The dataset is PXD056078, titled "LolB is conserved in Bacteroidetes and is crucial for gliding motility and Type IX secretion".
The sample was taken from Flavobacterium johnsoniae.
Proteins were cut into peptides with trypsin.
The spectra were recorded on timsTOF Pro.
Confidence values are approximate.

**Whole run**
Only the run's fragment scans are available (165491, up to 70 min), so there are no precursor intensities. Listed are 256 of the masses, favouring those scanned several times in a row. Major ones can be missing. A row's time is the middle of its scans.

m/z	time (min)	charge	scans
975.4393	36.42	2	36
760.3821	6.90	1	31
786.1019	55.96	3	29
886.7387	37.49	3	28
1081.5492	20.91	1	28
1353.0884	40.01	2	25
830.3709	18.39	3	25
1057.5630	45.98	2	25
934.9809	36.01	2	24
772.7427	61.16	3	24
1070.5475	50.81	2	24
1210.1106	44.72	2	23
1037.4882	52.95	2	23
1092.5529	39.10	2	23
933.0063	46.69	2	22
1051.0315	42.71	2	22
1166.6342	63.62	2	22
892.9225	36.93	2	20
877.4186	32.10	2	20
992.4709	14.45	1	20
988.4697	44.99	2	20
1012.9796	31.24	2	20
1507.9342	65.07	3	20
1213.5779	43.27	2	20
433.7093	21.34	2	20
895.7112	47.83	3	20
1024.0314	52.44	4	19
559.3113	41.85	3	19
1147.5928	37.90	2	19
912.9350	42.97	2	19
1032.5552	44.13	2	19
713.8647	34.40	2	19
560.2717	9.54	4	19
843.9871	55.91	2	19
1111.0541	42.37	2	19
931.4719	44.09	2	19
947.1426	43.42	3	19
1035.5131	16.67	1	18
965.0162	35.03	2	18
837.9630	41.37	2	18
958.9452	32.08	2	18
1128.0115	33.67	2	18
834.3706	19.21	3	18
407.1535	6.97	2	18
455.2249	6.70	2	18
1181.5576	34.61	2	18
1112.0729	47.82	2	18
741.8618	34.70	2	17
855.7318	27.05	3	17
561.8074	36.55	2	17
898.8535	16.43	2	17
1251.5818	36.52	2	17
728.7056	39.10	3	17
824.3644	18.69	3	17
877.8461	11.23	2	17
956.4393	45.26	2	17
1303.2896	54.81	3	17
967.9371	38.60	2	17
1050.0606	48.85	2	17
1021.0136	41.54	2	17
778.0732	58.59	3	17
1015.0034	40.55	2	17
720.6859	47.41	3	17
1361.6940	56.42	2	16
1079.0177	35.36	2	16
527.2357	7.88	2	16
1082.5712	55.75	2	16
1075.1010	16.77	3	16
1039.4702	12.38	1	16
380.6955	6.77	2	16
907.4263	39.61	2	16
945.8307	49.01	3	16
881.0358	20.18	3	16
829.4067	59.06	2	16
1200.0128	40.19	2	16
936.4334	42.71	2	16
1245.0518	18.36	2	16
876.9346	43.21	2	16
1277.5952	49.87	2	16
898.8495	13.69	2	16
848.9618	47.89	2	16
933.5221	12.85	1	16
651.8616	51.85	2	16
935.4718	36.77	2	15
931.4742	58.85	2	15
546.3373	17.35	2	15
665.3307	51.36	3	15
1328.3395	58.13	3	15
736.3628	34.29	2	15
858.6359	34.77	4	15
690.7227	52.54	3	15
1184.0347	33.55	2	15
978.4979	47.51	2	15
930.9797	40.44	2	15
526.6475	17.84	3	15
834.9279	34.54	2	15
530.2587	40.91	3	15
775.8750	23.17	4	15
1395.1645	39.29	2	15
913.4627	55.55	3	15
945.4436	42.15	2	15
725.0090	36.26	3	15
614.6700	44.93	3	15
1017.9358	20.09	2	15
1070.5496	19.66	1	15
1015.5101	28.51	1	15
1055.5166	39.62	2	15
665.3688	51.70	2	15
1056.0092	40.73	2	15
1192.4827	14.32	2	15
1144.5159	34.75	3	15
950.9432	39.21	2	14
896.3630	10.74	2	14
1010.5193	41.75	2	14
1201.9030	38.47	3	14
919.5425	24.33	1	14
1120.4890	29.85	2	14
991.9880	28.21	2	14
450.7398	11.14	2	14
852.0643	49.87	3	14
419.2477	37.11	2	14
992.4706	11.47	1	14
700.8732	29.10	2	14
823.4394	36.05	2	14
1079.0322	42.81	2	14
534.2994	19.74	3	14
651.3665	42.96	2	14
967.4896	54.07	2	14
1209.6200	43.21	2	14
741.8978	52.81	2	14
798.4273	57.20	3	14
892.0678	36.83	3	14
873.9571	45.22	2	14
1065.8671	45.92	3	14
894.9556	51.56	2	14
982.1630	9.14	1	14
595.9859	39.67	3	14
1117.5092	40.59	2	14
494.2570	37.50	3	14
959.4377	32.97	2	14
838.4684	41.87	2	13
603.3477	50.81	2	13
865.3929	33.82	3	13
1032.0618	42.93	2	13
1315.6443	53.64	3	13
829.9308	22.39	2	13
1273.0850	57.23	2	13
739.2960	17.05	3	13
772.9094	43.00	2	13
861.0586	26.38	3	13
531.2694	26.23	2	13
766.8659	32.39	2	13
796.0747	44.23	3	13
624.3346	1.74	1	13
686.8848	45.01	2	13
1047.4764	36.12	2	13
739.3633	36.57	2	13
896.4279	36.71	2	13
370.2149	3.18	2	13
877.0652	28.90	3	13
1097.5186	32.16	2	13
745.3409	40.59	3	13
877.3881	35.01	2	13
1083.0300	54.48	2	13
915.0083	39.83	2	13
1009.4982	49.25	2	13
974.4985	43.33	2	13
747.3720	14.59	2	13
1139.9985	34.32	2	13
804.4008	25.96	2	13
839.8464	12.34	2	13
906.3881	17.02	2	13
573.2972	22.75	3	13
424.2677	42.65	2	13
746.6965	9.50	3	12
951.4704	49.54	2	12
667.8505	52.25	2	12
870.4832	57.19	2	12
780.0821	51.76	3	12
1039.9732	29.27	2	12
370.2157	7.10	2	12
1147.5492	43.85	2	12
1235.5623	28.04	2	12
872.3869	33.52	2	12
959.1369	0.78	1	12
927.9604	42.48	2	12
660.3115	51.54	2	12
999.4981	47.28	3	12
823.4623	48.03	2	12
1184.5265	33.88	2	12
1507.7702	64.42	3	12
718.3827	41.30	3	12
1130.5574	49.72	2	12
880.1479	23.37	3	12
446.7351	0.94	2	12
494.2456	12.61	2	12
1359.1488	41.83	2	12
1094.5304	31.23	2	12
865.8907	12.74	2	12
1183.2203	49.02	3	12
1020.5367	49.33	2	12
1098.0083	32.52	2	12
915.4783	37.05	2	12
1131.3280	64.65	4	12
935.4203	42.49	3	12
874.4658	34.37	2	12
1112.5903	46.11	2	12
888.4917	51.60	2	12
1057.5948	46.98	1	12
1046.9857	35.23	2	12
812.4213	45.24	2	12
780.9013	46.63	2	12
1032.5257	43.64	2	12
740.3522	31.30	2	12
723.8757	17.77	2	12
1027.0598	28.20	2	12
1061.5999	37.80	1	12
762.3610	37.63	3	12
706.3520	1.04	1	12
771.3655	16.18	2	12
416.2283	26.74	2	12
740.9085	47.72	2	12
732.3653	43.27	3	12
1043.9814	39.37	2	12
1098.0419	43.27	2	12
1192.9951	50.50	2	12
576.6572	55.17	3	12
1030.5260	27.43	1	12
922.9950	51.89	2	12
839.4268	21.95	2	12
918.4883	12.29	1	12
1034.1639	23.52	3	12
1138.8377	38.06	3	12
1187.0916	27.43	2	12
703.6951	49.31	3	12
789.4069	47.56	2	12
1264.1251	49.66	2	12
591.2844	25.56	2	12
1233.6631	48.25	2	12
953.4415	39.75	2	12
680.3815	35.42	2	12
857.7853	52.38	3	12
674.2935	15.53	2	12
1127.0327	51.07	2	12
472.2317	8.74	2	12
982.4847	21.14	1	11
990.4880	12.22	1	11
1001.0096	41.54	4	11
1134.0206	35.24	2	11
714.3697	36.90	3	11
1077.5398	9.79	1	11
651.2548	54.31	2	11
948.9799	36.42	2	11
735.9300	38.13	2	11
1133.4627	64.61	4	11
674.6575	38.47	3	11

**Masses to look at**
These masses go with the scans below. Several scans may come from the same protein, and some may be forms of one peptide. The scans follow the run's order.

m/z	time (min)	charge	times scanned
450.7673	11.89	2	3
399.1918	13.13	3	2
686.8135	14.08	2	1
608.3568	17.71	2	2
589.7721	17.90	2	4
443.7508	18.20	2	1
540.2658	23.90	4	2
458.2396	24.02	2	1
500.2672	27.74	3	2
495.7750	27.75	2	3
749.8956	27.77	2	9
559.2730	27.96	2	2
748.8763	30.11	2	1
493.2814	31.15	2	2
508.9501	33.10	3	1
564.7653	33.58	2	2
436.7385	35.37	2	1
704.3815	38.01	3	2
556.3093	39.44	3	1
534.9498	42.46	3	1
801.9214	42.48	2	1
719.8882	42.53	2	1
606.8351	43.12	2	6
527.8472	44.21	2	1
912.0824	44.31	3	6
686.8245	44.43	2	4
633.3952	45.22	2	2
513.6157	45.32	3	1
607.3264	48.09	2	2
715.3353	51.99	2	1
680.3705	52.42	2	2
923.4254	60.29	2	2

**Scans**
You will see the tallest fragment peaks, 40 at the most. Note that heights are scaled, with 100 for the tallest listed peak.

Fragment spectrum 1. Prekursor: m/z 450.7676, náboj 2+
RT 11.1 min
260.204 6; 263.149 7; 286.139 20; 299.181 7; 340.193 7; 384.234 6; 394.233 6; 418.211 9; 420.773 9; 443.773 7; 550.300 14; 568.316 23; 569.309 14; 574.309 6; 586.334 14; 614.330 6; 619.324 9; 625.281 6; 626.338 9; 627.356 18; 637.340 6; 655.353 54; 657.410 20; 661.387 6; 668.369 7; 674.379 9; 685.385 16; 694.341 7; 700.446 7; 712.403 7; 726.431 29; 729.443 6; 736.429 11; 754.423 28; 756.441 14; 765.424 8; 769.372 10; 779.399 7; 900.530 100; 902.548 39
Best candidate: NRLPSSVK [0.45]
Source protein: Candidate beta-glycosidase Glycoside hydrolase family 3 (Fjoh_0775, A5FLV3), if the peptide is right
Identified fragments: b3 = 384.234 | b5-H2O = 550.300 | b5 = 568.316 | a6 = 627.356 | b6-H2O = 637.340 | b6 = 655.353 | a7 = 726.431 | b7 = 754.423 | precursor = 900.530

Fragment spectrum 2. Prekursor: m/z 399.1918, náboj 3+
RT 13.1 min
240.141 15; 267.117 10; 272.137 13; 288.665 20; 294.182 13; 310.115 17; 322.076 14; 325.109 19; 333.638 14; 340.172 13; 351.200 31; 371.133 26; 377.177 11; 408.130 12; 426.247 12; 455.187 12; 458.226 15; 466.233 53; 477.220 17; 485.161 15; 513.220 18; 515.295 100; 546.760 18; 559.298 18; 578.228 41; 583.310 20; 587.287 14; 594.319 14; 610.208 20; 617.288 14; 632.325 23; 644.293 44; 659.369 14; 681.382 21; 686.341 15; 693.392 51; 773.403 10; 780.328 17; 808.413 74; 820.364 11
Best candidate: SNGEDVKDGFK [0.99]
Source protein: Outer membrane protein beta-barrel domain-containing protein (Fjoh_0125, A5FNR0)
Identified fragments: y5-H2O++ = 288.665 | y2 = 294.182 | y3 = 351.200 | int DVKD = 458.226 | y4 = 466.233 | b5-H2O = 485.161 | y5 = 594.319 | y6 = 693.392 | y7 = 808.413

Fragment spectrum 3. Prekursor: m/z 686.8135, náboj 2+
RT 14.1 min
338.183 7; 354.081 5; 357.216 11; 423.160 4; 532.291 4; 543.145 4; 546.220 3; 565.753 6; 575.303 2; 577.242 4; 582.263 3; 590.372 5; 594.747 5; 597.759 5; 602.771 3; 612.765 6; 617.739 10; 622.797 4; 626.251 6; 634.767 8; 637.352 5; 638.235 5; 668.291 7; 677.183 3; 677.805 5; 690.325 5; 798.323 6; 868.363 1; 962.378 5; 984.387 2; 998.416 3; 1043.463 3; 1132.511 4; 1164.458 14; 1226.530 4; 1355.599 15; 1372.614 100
Best candidate: EISTDHDAEIDK [0.99]
Source protein: Candidate beta-glycosidase Glycoside hydrolase family 3 (Fjoh_0775, A5FLV3)
Identified fragments: y3-H2O = 357.216 | y10++ = 565.753 | y5 = 575.303 | precursor-H2O++ = 677.805 | y6 = 690.325 | b7 = 798.323 | b9 = 998.416 | y9 = 1043.463 | b11 = 1226.530 | precursor = 1372.614

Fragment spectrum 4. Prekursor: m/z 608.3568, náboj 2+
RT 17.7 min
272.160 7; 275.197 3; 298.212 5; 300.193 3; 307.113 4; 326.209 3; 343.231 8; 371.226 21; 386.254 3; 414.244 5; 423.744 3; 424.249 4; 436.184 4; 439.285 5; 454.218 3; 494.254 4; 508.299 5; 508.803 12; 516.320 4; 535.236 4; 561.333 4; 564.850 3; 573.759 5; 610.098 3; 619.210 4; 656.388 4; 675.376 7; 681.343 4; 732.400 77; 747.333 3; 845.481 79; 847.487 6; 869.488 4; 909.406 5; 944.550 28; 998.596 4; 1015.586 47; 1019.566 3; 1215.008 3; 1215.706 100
Best candidate: SIAVIGNNATKK [0.99]
Source protein: Candidate beta-glycosidase Glycoside hydrolase family 3 (Fjoh_0775, A5FLV3)
Identified fragments: b3 = 272.160 | a4 = 343.231 | b4 = 371.226 | y10++ = 508.299 | y5 = 561.333 | y6 = 675.376 | y7 = 732.400 | y8 = 845.481 | y9 = 944.550 | y10 = 1015.586 | precursor = 1215.706

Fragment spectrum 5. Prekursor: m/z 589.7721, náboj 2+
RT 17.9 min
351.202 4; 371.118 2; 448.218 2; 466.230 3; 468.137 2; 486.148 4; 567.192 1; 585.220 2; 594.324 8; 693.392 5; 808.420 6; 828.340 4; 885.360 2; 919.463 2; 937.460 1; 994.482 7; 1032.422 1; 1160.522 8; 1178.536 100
Against scan 2, this peptide measures about 17.02 Da lighter. The peaks in common include that scan's y3, y4, y5, y6 and y7.
Best candidate: SN(-17.03)GEDVKDGFK [0.75]
Source protein: Outer membrane protein beta-barrel domain-containing protein (Fjoh_0125, A5FNR0), if the peptide is right
Identified fragments: y3 = 351.202 | b4 = 371.118 | y4-H2O = 448.218 | y4 = 466.230 | b5-H2O = 468.137 | b5 = 486.148 | b6 = 585.220 | y5 = 594.324 | y6 = 693.392 | y7 = 808.420 | b8 = 828.340 | b9 = 885.360 | y8 = 937.460 | y9 = 994.482 | b10 = 1032.422 | precursor = 1178.536

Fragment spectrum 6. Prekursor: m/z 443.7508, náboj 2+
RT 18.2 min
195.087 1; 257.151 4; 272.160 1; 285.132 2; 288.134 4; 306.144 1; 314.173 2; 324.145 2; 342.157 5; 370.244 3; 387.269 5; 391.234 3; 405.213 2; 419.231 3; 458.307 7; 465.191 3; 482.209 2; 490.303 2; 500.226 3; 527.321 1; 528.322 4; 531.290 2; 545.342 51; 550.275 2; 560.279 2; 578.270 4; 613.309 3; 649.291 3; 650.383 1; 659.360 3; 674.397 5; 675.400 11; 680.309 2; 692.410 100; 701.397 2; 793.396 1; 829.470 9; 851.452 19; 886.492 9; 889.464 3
Best candidate: GHFSAIVR [0.99]
Source protein: Tellurite resistance protein TerB (SAMN05444388_11152, A0A1M5TAX4)
Identified fragments: b2 = 195.087 | int SAI = 272.160 | int FSA-H2O = 288.134 | int FSA = 306.144 | b3-H2O = 324.145 | b3 = 342.157 | y3-NH3 = 370.244 | y3 = 387.269 | int FSAI = 419.231 | y4 = 458.307 | b5 = 500.226 | y5 = 545.342 | b6 = 613.309 | y6-H2O = 674.397 | y6 = 692.410 | y7 = 829.470 | precursor = 886.492

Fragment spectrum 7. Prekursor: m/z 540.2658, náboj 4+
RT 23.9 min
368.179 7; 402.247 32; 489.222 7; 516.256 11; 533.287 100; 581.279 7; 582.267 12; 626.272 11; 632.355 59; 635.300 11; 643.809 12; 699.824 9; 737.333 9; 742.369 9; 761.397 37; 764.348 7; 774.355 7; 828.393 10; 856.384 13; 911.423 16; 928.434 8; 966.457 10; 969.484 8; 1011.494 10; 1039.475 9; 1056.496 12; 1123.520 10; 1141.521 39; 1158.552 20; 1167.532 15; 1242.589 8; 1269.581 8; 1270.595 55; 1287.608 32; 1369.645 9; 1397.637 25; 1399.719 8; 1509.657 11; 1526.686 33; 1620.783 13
Best candidate: MVHVDHHLGDQQEVMLNR [0.99]
Source protein: Tellurite resistance protein TerB (SAMN05444388_11152, A0A1M5TAX4)
Identified fragments: b3 = 368.179 | y3 = 402.247 | int HVDH = 489.222 | y4-NH3 = 516.256 | y4 = 533.287 | b5 = 582.267 | y5 = 632.355 | b11++ = 635.300 | y6 = 761.397 | a7 = 828.393 | b7 = 856.384 | b8 = 969.484 | b10-H2O = 1123.520 | b10 = 1141.521 | b11 = 1269.581 | a12 = 1369.645 | b12 = 1397.637 | b13-NH3 = 1509.657 | b13 = 1526.686

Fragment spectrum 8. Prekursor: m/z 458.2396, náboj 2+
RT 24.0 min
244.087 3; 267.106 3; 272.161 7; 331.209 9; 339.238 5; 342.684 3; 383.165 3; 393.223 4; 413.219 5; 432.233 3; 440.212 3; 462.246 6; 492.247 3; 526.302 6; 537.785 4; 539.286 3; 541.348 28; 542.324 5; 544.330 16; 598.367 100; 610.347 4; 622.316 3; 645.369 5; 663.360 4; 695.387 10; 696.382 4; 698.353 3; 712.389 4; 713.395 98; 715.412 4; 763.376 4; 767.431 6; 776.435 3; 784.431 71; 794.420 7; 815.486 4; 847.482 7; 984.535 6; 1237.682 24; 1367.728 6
Best candidate: MADGPLGVR [0.99]
Source protein: Candidate beta-glycosidase Glycoside hydrolase family 3 (Fjoh_0775, A5FLV3)
Identified fragments: y3 = 331.209 | y5 = 541.348 | y6 = 598.367 | y7-H2O = 695.387 | y7 = 713.395 | y8 = 784.431

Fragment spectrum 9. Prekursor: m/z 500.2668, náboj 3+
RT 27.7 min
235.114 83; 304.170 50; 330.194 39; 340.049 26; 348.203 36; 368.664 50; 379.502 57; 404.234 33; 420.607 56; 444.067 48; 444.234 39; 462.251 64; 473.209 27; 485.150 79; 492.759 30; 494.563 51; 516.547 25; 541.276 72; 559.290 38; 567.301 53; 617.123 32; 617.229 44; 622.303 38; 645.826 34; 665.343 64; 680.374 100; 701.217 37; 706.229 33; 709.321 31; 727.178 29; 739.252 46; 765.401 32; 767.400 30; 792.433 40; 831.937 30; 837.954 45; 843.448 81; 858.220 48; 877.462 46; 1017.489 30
Best candidate: HPINPPYLYTQR [0.90]
Source protein: Tellurite resistance protein TerB (SAMN05444388_11152, A0A1M5TAX4)
Identified fragments: b3-H2O = 330.194 | b3 = 348.203 | b4-H2O = 444.234 | b4 = 462.251 | b5 = 559.290 | y9-H2O++ = 567.301 | y5 = 680.374 | y6 = 843.448

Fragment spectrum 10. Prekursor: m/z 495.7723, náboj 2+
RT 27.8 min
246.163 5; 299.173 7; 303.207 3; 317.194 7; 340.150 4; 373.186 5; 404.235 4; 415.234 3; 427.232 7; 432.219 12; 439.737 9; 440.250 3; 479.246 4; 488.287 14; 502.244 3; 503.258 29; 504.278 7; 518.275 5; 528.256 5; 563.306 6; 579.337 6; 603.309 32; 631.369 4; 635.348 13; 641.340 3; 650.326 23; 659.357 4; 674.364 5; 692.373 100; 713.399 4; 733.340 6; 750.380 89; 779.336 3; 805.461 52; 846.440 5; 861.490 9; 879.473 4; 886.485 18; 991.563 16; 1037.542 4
Best candidate: NALGGFGAGVK [0.85]
Source protein: Candidate beta-glycosidase Glycoside hydrolase family 3 (Fjoh_0775, A5FLV3)
Identified fragments: b3 = 299.173 | y3 = 303.207 | y7 = 635.348 | y8 = 692.373 | y9 = 805.461

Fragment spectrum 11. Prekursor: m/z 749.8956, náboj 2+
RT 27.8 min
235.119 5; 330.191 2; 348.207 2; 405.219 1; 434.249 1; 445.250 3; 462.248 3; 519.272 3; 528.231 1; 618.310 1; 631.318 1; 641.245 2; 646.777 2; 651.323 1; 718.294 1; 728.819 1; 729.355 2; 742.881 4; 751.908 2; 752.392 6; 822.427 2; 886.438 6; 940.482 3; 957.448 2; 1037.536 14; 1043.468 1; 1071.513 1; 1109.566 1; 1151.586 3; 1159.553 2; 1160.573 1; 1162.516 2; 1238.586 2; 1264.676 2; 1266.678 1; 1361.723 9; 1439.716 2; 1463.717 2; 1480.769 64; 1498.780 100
Best candidate: HPINPPYLYTQR [0.90]
Source protein: Tellurite resistance protein TerB (SAMN05444388_11152, A0A1M5TAX4)
Identified fragments: b2 = 235.119 | b3-H2O = 330.191 | b3 = 348.207 | a4 = 434.249 | b4 = 462.248 | y8++ = 519.272 | y7 = 940.482 | y8 = 1037.536 | y9 = 1151.586 | y10 = 1264.676 | y11 = 1361.723 | precursor = 1498.780

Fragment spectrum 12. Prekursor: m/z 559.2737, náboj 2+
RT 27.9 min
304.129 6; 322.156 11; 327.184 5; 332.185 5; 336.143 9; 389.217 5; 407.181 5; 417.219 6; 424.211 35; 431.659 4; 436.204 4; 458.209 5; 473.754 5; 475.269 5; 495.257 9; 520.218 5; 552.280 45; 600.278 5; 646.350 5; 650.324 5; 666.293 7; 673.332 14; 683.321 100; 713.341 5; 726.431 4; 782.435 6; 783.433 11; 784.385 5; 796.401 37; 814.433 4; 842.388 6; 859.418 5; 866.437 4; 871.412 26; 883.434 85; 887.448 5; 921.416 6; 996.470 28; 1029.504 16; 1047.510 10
Best candidate: AYSIMGAYNK [0.99]
Source protein: Candidate beta-glycosidase Glycoside hydrolase family 3 (Fjoh_0775, A5FLV3)
Identified fragments: b3-H2O = 304.129 | b4-H2O = 417.219 | y3 = 424.211 | y4 = 495.257 | y5 = 552.280 | y6-NH3 = 666.293 | y6 = 683.321 | y7 = 796.401 | y8 = 883.434

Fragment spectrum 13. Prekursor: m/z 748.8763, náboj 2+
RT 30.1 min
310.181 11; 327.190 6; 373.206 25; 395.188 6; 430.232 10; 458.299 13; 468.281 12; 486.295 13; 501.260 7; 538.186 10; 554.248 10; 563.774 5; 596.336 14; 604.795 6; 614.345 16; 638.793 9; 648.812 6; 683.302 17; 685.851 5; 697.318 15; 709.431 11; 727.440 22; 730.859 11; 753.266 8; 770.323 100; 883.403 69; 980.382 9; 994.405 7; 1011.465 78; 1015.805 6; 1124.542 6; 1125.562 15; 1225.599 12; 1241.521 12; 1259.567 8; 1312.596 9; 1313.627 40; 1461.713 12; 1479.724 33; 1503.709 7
Best candidate: IASTLQISEDEYK [0.99]
Source protein: Tellurite resistance protein TerB (SAMN05444388_11152, A0A1M5TAX4)
Identified fragments: y2 = 310.181 | b4 = 373.206 | int STLQ = 430.232 | a5 = 458.299 | b5-H2O = 468.281 | b5 = 486.295 | y4 = 554.248 | b6-H2O = 596.336 | y10-NH3++ = 604.795 | b6 = 614.345 | b7-H2O = 709.431 | b7 = 727.440 | y6 = 770.323 | y7 = 883.403 | y8 = 1011.465 | y9 = 1124.542 | y10 = 1225.599

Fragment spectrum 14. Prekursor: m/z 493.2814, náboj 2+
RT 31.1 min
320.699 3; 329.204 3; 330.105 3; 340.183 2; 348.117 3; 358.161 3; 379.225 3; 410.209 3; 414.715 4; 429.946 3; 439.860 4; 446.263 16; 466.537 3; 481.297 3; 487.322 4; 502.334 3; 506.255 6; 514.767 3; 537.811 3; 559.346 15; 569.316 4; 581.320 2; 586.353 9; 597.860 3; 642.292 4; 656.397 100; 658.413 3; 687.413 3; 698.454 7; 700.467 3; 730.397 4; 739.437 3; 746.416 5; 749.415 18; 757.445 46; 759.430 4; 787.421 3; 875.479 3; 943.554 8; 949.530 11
Best candidate: EVTPLEGLK [0.99]
Source protein: Candidate beta-glycosidase Glycoside hydrolase family 3 (Fjoh_0775, A5FLV3)
Identified fragments: y7++ = 379.225 | y4 = 446.263 | y5 = 559.346 | y6 = 656.397 | y7-H2O = 739.437 | y7 = 757.445

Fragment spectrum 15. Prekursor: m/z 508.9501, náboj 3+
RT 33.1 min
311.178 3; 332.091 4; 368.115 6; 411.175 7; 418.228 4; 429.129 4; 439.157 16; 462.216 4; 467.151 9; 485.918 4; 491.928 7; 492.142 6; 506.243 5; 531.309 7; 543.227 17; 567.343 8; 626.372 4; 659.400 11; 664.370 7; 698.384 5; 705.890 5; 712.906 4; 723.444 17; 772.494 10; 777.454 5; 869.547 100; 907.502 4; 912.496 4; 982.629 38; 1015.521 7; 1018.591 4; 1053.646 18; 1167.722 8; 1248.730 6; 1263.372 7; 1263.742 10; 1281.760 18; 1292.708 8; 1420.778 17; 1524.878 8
Best candidate: NENNALPLKLDGVK [0.99]
Source protein: Candidate beta-glycosidase Glycoside hydrolase family 3 (Fjoh_0775, A5FLV3)
Identified fragments: y4 = 418.228 | y5 = 531.309 | y6 = 659.400 | y13++ = 705.890 | y7 = 772.494 | y8 = 869.547 | y9 = 982.629 | y10 = 1053.646 | y11 = 1167.722 | y12-H2O = 1263.742 | y12 = 1281.760

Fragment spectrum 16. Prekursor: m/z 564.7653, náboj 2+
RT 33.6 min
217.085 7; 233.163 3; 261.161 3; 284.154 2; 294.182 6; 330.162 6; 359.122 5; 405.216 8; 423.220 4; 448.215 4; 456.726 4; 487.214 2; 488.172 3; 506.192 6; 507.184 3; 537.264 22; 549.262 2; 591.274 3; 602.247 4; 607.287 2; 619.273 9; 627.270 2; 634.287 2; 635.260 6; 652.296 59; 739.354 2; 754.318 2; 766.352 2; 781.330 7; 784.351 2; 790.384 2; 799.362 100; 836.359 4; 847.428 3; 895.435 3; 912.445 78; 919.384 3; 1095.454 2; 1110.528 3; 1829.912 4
Best candidate: SELFDNEFK [0.99]
Source protein: Tellurite resistance protein TerB (SAMN05444388_11152, A0A1M5TAX4)
Identified fragments: b2 = 217.085 | int LF-CO = 233.163 | int LF = 261.161 | y2 = 294.182 | b3 = 330.162 | int DNE = 359.122 | y3-H2O = 405.216 | y3 = 423.220 | y7-NH3++ = 448.215 | y7++ = 456.726 | y4 = 537.264 | y5-H2O = 634.287 | y5-NH3 = 635.260 | y5 = 652.296 | y6 = 799.362 | y7-NH3 = 895.435 | y7 = 912.445

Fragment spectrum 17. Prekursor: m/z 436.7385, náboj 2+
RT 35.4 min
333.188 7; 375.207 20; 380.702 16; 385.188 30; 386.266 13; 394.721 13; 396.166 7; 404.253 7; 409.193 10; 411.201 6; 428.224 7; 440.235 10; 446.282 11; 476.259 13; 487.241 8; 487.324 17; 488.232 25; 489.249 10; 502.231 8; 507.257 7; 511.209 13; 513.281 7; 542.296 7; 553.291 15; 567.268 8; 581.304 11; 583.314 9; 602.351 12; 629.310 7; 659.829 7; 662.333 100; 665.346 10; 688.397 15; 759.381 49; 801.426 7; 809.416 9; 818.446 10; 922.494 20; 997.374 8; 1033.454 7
Best candidate: LPWTMPK [0.99]
Source protein: Candidate beta-glycosidase Glycoside hydrolase family 3 (Fjoh_0775, A5FLV3)
Identified fragments: y3 = 375.207 | int PWT = 385.188 | precursor-NH3++ = 428.224 | y4 = 476.259 | b5 = 629.310 | y5 = 662.333 | y6 = 759.381

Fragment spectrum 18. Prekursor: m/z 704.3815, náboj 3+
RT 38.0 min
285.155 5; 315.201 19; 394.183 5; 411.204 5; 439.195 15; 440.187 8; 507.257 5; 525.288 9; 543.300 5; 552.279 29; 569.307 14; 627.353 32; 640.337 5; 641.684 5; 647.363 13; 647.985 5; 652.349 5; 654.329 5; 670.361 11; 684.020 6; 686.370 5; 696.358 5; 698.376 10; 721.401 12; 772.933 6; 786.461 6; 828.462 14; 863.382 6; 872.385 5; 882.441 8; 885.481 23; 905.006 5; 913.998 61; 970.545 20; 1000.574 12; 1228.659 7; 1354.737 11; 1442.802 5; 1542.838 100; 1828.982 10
Best candidate: GNLGNITSTGPVTIDKLDPAK [0.99]
Source protein: Candidate beta-glycosidase Glycoside hydrolase family 3 (Fjoh_0775, A5FLV3)
Identified fragments: b3 = 285.155 | y3 = 315.201 | b5-NH3 = 439.195 | b6-NH3 = 552.279 | b6 = 569.307 | y12++ = 627.353 | y19+++ = 647.363 | b7-H2O = 652.349 | b7 = 670.361 | precursor-H2O+++ = 698.376 | y14++ = 721.401 | y16++ = 828.462 | y17++ = 885.481 | y18-H2O++ = 905.006 | y18++ = 913.998 | y19++ = 970.545 | y9 = 1000.574 | y13 = 1354.737 | y15 = 1542.838

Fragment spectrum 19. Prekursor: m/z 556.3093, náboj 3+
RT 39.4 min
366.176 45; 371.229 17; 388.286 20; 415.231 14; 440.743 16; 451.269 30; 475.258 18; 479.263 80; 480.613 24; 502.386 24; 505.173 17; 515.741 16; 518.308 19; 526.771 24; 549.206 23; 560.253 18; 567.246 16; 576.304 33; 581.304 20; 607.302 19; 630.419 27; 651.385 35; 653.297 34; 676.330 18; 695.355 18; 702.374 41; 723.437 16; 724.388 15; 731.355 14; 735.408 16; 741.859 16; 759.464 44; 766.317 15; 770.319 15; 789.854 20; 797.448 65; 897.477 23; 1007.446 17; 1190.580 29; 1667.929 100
Best candidate: DLHLPFGQEELIKK [0.90]
Source protein: Candidate beta-glycosidase Glycoside hydrolase family 3 (Fjoh_0775, A5FLV3)
Identified fragments: b3 = 366.176 | y6-H2O++ = 371.229 | y3 = 388.286 | int LPFG = 415.231 | a4 = 451.269 | b4 = 479.263 | b5 = 576.304 | y5 = 630.419 | y11++ = 651.385 | y6 = 759.464

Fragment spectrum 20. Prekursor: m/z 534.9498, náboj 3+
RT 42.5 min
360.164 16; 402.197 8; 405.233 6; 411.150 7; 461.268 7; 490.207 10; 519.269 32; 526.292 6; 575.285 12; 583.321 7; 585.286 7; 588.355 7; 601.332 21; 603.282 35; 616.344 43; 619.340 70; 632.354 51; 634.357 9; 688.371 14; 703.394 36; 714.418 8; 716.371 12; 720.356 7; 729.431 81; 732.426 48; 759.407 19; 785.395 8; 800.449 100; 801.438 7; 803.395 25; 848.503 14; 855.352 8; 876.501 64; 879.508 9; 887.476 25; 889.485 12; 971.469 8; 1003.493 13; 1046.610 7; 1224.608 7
Best candidate: DKDMLLSPAINMVR [0.99]
Source protein: Candidate beta-glycosidase Glycoside hydrolase family 3 (Fjoh_0775, A5FLV3)
Identified fragments: b7++ = 402.197 | y3 = 405.233 | y4 = 519.269 | a5 = 575.285 | b5 = 603.282 | y5 = 632.354 | a6 = 688.371 | y6 = 703.394 | b6 = 716.371 | b7-H2O = 785.395 | y7 = 800.449 | b7 = 803.395 | y8 = 887.476 | b9 = 971.469

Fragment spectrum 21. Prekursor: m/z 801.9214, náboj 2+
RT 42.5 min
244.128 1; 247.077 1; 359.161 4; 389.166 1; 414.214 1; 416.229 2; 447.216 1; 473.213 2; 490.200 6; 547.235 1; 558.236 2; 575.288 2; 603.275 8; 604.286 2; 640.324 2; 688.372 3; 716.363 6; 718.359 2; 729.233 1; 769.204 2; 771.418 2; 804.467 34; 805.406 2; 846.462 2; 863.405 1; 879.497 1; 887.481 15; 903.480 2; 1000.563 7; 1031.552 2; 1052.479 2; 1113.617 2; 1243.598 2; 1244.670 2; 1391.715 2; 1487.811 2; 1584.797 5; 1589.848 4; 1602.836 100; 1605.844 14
Same neutral mass as scan 20, at another charge and at about the same time. The peaks in common include scan 20's b5, b6 and y8.
Best candidate: DKDMLLSPAINMVR [0.90]
Source protein: Candidate beta-glycosidase Glycoside hydrolase family 3 (Fjoh_0775, A5FLV3)
Identified fragments: b2 = 244.128 | b3 = 359.161 | b4 = 490.200 | a5 = 575.288 | b5 = 603.275 | a6 = 688.372 | b6 = 716.363 | y8 = 887.481 | y9 = 1000.563 | y11 = 1244.670 | y13 = 1487.811 | precursor = 1602.836

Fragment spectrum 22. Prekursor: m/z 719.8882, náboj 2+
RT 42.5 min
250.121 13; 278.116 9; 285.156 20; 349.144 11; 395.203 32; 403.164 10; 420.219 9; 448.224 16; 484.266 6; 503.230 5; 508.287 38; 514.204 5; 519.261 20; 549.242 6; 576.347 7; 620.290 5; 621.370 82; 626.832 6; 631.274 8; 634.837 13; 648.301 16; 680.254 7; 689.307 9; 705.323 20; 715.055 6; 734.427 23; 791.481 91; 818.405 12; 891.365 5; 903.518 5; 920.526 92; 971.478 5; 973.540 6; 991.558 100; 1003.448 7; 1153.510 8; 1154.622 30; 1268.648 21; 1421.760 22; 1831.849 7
Best candidate: AVNYAEGILIGYR [0.99]
Source protein: Candidate beta-glycosidase Glycoside hydrolase family 3 (Fjoh_0775, A5FLV3)
Identified fragments: int NY-CO = 250.121 | int NY = 278.116 | b3 = 285.156 | y3 = 395.203 | b4 = 448.224 | y4 = 508.287 | b5 = 519.261 | y5 = 621.370 | b6-NH3 = 631.274 | y11++ = 634.837 | b6 = 648.301 | b7 = 705.323 | y7 = 791.481 | b8 = 818.405 | y8 = 920.526 | y9-H2O = 973.540 | y9 = 991.558 | y10 = 1154.622 | y11 = 1268.648

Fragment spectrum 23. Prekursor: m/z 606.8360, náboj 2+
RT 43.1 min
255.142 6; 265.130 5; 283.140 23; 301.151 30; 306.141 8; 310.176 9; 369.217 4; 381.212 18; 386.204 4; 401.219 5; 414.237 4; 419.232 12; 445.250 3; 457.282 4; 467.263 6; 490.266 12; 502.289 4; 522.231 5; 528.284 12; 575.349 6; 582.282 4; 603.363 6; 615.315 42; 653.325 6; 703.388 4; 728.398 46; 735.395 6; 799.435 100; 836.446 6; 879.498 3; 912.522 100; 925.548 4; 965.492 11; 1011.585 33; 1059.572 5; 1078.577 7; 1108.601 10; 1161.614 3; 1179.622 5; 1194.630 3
Best candidate: NSVLALSFAYK [0.99]
Source protein: Outer membrane protein beta-barrel domain-containing protein (Fjoh_0125, A5FNR0)
Identified fragments: b3-H2O = 283.140 | b3 = 301.151 | y2 = 310.176 | y3 = 381.212 | b4 = 414.237 | int ALSF = 419.232 | b5-H2O = 467.263 | y4 = 528.284 | y5 = 615.315 | y6 = 728.398 | y7 = 799.435 | y8 = 912.522 | y9 = 1011.585

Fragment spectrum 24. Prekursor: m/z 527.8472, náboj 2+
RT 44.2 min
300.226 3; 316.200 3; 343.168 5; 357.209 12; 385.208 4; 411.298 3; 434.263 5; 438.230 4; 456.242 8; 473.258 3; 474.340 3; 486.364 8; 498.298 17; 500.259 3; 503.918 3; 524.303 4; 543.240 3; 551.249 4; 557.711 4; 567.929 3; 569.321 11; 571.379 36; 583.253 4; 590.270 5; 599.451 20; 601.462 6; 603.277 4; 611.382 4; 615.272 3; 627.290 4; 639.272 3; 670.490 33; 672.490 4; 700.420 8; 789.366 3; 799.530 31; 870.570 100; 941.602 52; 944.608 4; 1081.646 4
Best candidate: IAAEAIILLK [0.99]
Source protein: Candidate beta-glycosidase Glycoside hydrolase family 3 (Fjoh_0775, A5FLV3)
Identified fragments: y5++ = 300.226 | b4 = 385.208 | int AIIL = 411.298 | b5-H2O = 438.230 | b5 = 456.242 | y4 = 486.364 | b6 = 569.321 | y5 = 599.451 | y6 = 670.490 | y7 = 799.530 | y8 = 870.570 | y9 = 941.602

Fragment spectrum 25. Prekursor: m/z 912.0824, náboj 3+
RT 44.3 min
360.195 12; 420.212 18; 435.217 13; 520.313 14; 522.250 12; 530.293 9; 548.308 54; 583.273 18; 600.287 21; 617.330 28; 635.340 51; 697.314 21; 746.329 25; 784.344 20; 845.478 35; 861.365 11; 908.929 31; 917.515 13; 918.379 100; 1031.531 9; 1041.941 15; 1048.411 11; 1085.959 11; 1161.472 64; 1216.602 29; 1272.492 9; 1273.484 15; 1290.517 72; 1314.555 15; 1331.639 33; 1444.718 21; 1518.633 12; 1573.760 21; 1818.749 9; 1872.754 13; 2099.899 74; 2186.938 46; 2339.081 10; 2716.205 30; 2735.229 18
Best candidate: YTIGLSPLADNADIENEGDYYDSAK [0.99]
Source protein: Outer membrane protein beta-barrel domain-containing protein (Fjoh_0125, A5FNR0)
Identified fragments: b3-H2O = 360.195 | y4 = 420.212 | b4 = 435.217 | a5 = 520.313 | b5-H2O = 530.293 | b5 = 548.308 | y5 = 583.273 | b6-H2O = 617.330 | b6 = 635.340 | y6 = 746.329 | b8 = 845.478 | y7 = 861.365 | y8 = 918.379 | b10 = 1031.531 | y19-NH3++ = 1041.941 | y10 = 1161.472 | b12 = 1216.602 | y11-H2O = 1272.492 | y11-NH3 = 1273.484 | y11 = 1290.517 | b13 = 1331.639 | b14 = 1444.718 | y13 = 1518.633 | b15 = 1573.760 | y16 = 1818.749 | y17-NH3 = 1872.754 | y19 = 2099.899 | y20 = 2186.938

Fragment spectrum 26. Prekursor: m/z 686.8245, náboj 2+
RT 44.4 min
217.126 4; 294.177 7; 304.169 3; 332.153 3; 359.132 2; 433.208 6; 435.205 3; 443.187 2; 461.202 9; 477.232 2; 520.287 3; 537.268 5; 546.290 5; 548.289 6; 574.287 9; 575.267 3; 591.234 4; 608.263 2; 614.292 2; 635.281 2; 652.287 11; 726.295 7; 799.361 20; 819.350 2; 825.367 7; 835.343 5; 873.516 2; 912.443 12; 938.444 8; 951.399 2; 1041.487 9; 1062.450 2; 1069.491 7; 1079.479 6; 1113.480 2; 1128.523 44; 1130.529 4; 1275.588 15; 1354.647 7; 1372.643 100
Relative to scan 16, this peptide measures about 244.12 Da heavier. Shared peaks include that scan's y2, y4, y5, y6 and y7. Shifted by that mass: that scan's b2 to 461.202 (b4 here), b3 to 574.287 (b5 here).
Best candidate: PFSELFDNEFK [0.99]
Source protein: Tellurite resistance protein TerB (SAMN05444388_11152, A0A1M5TAX4)
Identified fragments: y2 = 294.177 | a3 = 304.169 | a4 = 433.208 | b4-H2O = 443.187 | b4 = 461.202 | int FSEL = 477.232 | y4 = 537.268 | a5 = 546.290 | b5 = 574.287 | y5 = 652.287 | y6 = 799.361 | y7 = 912.443 | y8 = 1041.487 | b9-NH3 = 1062.450 | b9 = 1079.479 | y9 = 1128.523 | y10 = 1275.588 | precursor = 1372.643

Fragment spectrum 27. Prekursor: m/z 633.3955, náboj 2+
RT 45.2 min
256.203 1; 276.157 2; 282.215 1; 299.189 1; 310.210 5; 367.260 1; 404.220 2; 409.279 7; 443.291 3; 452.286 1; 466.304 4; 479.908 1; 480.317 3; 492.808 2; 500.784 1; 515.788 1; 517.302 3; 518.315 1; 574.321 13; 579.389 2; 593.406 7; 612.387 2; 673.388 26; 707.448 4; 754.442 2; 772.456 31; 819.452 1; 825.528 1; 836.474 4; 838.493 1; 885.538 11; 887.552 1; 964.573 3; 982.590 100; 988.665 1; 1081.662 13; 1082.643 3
Best candidate: IAVPLVVGLQEK [0.99]
Source protein: Candidate beta-glycosidase Glycoside hydrolase family 3 (Fjoh_0775, A5FLV3)
Identified fragments: a3 = 256.203 | y2 = 276.157 | y3 = 404.220 | int VPLV = 409.279 | int PLVVG = 466.304 | y4 = 517.302 | y5 = 574.321 | int PLVVGL = 579.389 | b6 = 593.406 | y6 = 673.388 | y7-H2O = 754.442 | y7 = 772.456 | y8 = 885.538 | y9-H2O = 964.573 | y9 = 982.590 | y10 = 1081.662

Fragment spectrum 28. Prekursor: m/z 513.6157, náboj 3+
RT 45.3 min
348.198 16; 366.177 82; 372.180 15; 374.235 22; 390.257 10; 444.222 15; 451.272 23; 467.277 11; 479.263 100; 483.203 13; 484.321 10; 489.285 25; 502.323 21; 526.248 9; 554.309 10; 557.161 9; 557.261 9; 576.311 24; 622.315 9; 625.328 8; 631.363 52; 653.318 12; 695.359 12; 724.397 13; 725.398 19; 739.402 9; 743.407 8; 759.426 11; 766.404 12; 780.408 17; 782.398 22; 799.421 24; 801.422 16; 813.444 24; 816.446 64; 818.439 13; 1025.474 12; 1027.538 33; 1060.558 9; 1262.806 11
Against scan 19, this peptide measures about 128.08 Da lighter. Recurring here: scan 19's b3, b4 and b5.
Best candidate: DLHLPFGQEELIK [0.99]
Source protein: Candidate beta-glycosidase Glycoside hydrolase family 3 (Fjoh_0775, A5FLV3)
Identified fragments: b3 = 366.177 | b4 = 479.263 | y4-H2O = 484.321 | y4 = 502.323 | b5 = 576.311 | y5 = 631.363 | y6 = 759.426 | b7 = 780.408 | y7-NH3 = 799.421 | y7 = 816.446 | y9 = 1060.558

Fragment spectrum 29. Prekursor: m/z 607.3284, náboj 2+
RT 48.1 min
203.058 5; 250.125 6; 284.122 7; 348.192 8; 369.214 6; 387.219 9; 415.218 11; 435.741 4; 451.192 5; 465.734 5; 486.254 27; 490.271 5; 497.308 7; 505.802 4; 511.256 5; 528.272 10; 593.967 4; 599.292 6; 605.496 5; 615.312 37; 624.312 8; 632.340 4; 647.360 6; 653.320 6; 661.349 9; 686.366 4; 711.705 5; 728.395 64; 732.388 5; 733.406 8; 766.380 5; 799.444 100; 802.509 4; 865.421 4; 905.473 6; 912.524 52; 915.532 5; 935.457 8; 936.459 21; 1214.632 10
Against scan 23, this peptide measures about 0.98 Da heavier. Shared peaks include scan 23's y4, y5, y6, y7 and y8. Shifted by that mass: scan 23's b4 to 415.218.
Best candidate: N(+0.98)SVLALSFAYK [0.98]
Source protein: Outer membrane protein beta-barrel domain-containing protein (Fjoh_0125, A5FNR0)
Identified fragments: b3-H2O = 284.122 | int LSF = 348.192 | b4 = 415.218 | b5 = 486.254 | y4-NH3 = 511.256 | y4 = 528.272 | y5 = 615.312 | b7 = 686.366 | y6 = 728.395 | y7 = 799.444 | y8 = 912.524

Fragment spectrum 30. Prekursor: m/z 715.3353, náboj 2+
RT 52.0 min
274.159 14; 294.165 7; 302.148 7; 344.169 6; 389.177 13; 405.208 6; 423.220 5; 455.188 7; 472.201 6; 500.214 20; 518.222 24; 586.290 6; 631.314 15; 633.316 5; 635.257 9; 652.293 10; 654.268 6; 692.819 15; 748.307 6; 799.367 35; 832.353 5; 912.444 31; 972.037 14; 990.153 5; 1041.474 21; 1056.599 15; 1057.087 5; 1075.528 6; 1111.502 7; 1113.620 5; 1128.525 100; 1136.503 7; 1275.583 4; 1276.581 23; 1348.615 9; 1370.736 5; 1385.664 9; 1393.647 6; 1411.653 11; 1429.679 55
Compared with scan 26, this peptide measures about 57.02 Da heavier. The peaks in common include that scan's y5, y6, y7, y8, y9 and y10. Moved by the same mass: scan 26's b4 to 518.222, b5 to 631.314, b9 to 1136.503.
Best candidate: (+57.02)-PFSELFDNEFK [0.90]
Source protein: Tellurite resistance protein TerB (SAMN05444388_11152, A0A1M5TAX4)
Identified fragments: a2 = 274.159 | b2 = 302.148 | b3 = 389.177 | y3-H2O = 405.208 | y3 = 423.220 | b4-H2O = 500.214 | b4 = 518.222 | b5 = 631.314 | y5-NH3 = 635.257 | y5 = 652.293 | y6 = 799.367 | y7 = 912.444 | y8 = 1041.474 | y9-NH3 = 1111.502 | y9 = 1128.525 | b9 = 1136.503 | y10 = 1275.583

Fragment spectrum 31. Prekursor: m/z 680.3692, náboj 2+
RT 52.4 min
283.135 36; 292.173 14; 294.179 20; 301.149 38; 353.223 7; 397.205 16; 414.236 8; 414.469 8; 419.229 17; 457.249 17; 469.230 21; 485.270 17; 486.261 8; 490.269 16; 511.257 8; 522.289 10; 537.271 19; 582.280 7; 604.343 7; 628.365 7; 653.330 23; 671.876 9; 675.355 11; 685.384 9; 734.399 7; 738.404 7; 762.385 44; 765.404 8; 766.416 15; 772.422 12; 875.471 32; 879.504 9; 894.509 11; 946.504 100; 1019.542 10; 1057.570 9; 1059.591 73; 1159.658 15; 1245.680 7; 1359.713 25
Relative to scan 23, this peptide measures about 147.07 Da heavier. The peaks in common include scan 23's b3 and b4. Shifted by that mass: that scan's y2 to 457.249 (y3 here), y4 to 675.355 (y5 here), y5 to 762.385 (y6 here), y6 to 875.471 (y7 here), y7 to 946.504 (y8 here).
Best candidate: NSVLALSFAYKF [0.99]
Source protein: Outer membrane protein beta-barrel domain-containing protein (Fjoh_0125, A5FNR0)
Identified fragments: b3-H2O = 283.135 | y2 = 294.179 | b3 = 301.149 | b4-NH3 = 397.205 | b4 = 414.236 | int ALSF = 419.229 | y3 = 457.249 | b5 = 485.270 | y4-NH3 = 511.257 | y5 = 675.355 | b7 = 685.384 | y6 = 762.385 | y7 = 875.471 | y8 = 946.504 | y9 = 1059.591 | y11 = 1245.680

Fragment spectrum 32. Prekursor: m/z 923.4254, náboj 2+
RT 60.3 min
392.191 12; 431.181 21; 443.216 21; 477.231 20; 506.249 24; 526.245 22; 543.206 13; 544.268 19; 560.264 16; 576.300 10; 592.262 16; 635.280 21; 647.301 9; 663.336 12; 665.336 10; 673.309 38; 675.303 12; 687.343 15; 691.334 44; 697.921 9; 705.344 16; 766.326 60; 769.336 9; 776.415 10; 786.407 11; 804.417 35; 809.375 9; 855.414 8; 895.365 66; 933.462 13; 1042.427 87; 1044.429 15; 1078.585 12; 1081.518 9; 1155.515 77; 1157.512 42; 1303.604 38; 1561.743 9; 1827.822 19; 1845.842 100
Best candidate: VDLDTFLFEMENMNK [0.99]
Source protein: Tellurite resistance protein TerB (SAMN05444388_11152, A0A1M5TAX4)
Identified fragments: y3 = 392.191 | b4 = 443.216 | y4 = 506.249 | b5-H2O = 526.245 | b5 = 544.268 | y5 = 635.280 | a6 = 663.336 | b6-H2O = 673.309 | b6 = 691.334 | y6 = 766.326 | b7-H2O = 786.407 | b7 = 804.417 | y7 = 895.365 | b8-H2O = 933.462 | y8 = 1042.427 | y9 = 1155.515 | precursor = 1845.842

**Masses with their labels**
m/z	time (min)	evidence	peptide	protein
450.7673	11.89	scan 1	NRLPSSVK (only a guess)	Candidate beta-glycosidase Glycoside hydrolase family 3 (A5FLV3), if the peptide is right
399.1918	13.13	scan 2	SNGEDVKDGFK	Outer membrane protein beta-barrel domain-containing protein (A5FNR0)
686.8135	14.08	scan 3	EISTDHDAEIDK	Candidate beta-glycosidase Glycoside hydrolase family 3 (A5FLV3)
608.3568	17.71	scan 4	SIAVIGNNATKK	Candidate beta-glycosidase Glycoside hydrolase family 3 (A5FLV3)
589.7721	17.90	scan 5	SN(-17.03)GEDVKDGFK (uncertain)	Outer membrane protein beta-barrel domain-containing protein (A5FNR0), if the peptide is right
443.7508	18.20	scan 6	GHFSAIVR	Tellurite resistance protein TerB (A0A1M5TAX4)
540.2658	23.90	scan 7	MVHVDHHLGDQQEVMLNR	Tellurite resistance protein TerB (A0A1M5TAX4)
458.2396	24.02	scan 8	MADGPLGVR	Candidate beta-glycosidase Glycoside hydrolase family 3 (A5FLV3)
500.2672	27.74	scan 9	HPINPPYLYTQR	Tellurite resistance protein TerB (A0A1M5TAX4)
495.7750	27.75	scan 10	NALGGFGAGVK	Candidate beta-glycosidase Glycoside hydrolase family 3 (A5FLV3)
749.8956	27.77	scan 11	HPINPPYLYTQR	Tellurite resistance protein TerB (A0A1M5TAX4)
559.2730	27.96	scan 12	AYSIMGAYNK	Candidate beta-glycosidase Glycoside hydrolase family 3 (A5FLV3)
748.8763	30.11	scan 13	IASTLQISEDEYK	Tellurite resistance protein TerB (A0A1M5TAX4)
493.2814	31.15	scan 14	EVTPLEGLK	Candidate beta-glycosidase Glycoside hydrolase family 3 (A5FLV3)
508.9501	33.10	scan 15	NENNALPLKLDGVK	Candidate beta-glycosidase Glycoside hydrolase family 3 (A5FLV3)
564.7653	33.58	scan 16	SELFDNEFK	Tellurite resistance protein TerB (A0A1M5TAX4)
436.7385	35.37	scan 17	LPWTMPK	Candidate beta-glycosidase Glycoside hydrolase family 3 (A5FLV3)
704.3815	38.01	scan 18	GNLGNITSTGPVTIDKLDPAK	Candidate beta-glycosidase Glycoside hydrolase family 3 (A5FLV3)
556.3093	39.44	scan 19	DLHLPFGQEELIKK	Candidate beta-glycosidase Glycoside hydrolase family 3 (A5FLV3)
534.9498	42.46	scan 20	DKDMLLSPAINMVR	Candidate beta-glycosidase Glycoside hydrolase family 3 (A5FLV3)
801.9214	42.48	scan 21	DKDMLLSPAINMVR	Candidate beta-glycosidase Glycoside hydrolase family 3 (A5FLV3)
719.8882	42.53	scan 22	AVNYAEGILIGYR	Candidate beta-glycosidase Glycoside hydrolase family 3 (A5FLV3)
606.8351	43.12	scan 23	NSVLALSFAYK	Outer membrane protein beta-barrel domain-containing protein (A5FNR0)
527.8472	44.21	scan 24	IAAEAIILLK	Candidate beta-glycosidase Glycoside hydrolase family 3 (A5FLV3)
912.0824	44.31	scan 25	YTIGLSPLADNADIENEGDYYDSAK	Outer membrane protein beta-barrel domain-containing protein (A5FNR0)
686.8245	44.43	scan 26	PFSELFDNEFK	Tellurite resistance protein TerB (A0A1M5TAX4)
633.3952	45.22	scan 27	IAVPLVVGLQEK	Candidate beta-glycosidase Glycoside hydrolase family 3 (A5FLV3)
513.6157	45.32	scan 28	DLHLPFGQEELIK	Candidate beta-glycosidase Glycoside hydrolase family 3 (A5FLV3)
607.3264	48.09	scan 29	N(+0.98)SVLALSFAYK	Outer membrane protein beta-barrel domain-containing protein (A5FNR0)
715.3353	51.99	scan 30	(+57.02)-PFSELFDNEFK	Tellurite resistance protein TerB (A0A1M5TAX4)
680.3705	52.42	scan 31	NSVLALSFAYKF	Outer membrane protein beta-barrel domain-containing protein (A5FNR0)
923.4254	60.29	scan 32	VDLDTFLFEMENMNK	Tellurite resistance protein TerB (A0A1M5TAX4)

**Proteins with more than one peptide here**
- Scans 2, 23, 25, 29 and 31: 4 peptides of Outer membrane protein beta-barrel domain-containing protein (Fjoh_0125, A5FNR0). These scans cover residues 124-134 and 158-194 of its 194 residues. Scan 5 may belong here too.
- Scans 3, 4, 8, 10, 12, 14, 15, 17, 18, 19, 20, 21, 22, 24, 27 and 28: 15 peptides of Candidate beta-glycosidase Glycoside hydrolase family 3 (Fjoh_0775, A5FLV3). These scans cover residues 41-52, 87-95, 146-159, 180-191, 238-247, 364-410, 414-422, 447-467, 500-513, 571-577 and 595-607 of its 745 residues. Scan 1 may belong here too.
- Scans 6, 7, 9, 11, 13, 16, 26, 30 and 32: 7 peptides of Tellurite resistance protein TerB (SAMN05444388_11152, A0A1M5TAX4). These scans cover residues 2-12, 17-24, 43-55, 64-75, 85-102 and 129-143 of its 143 residues.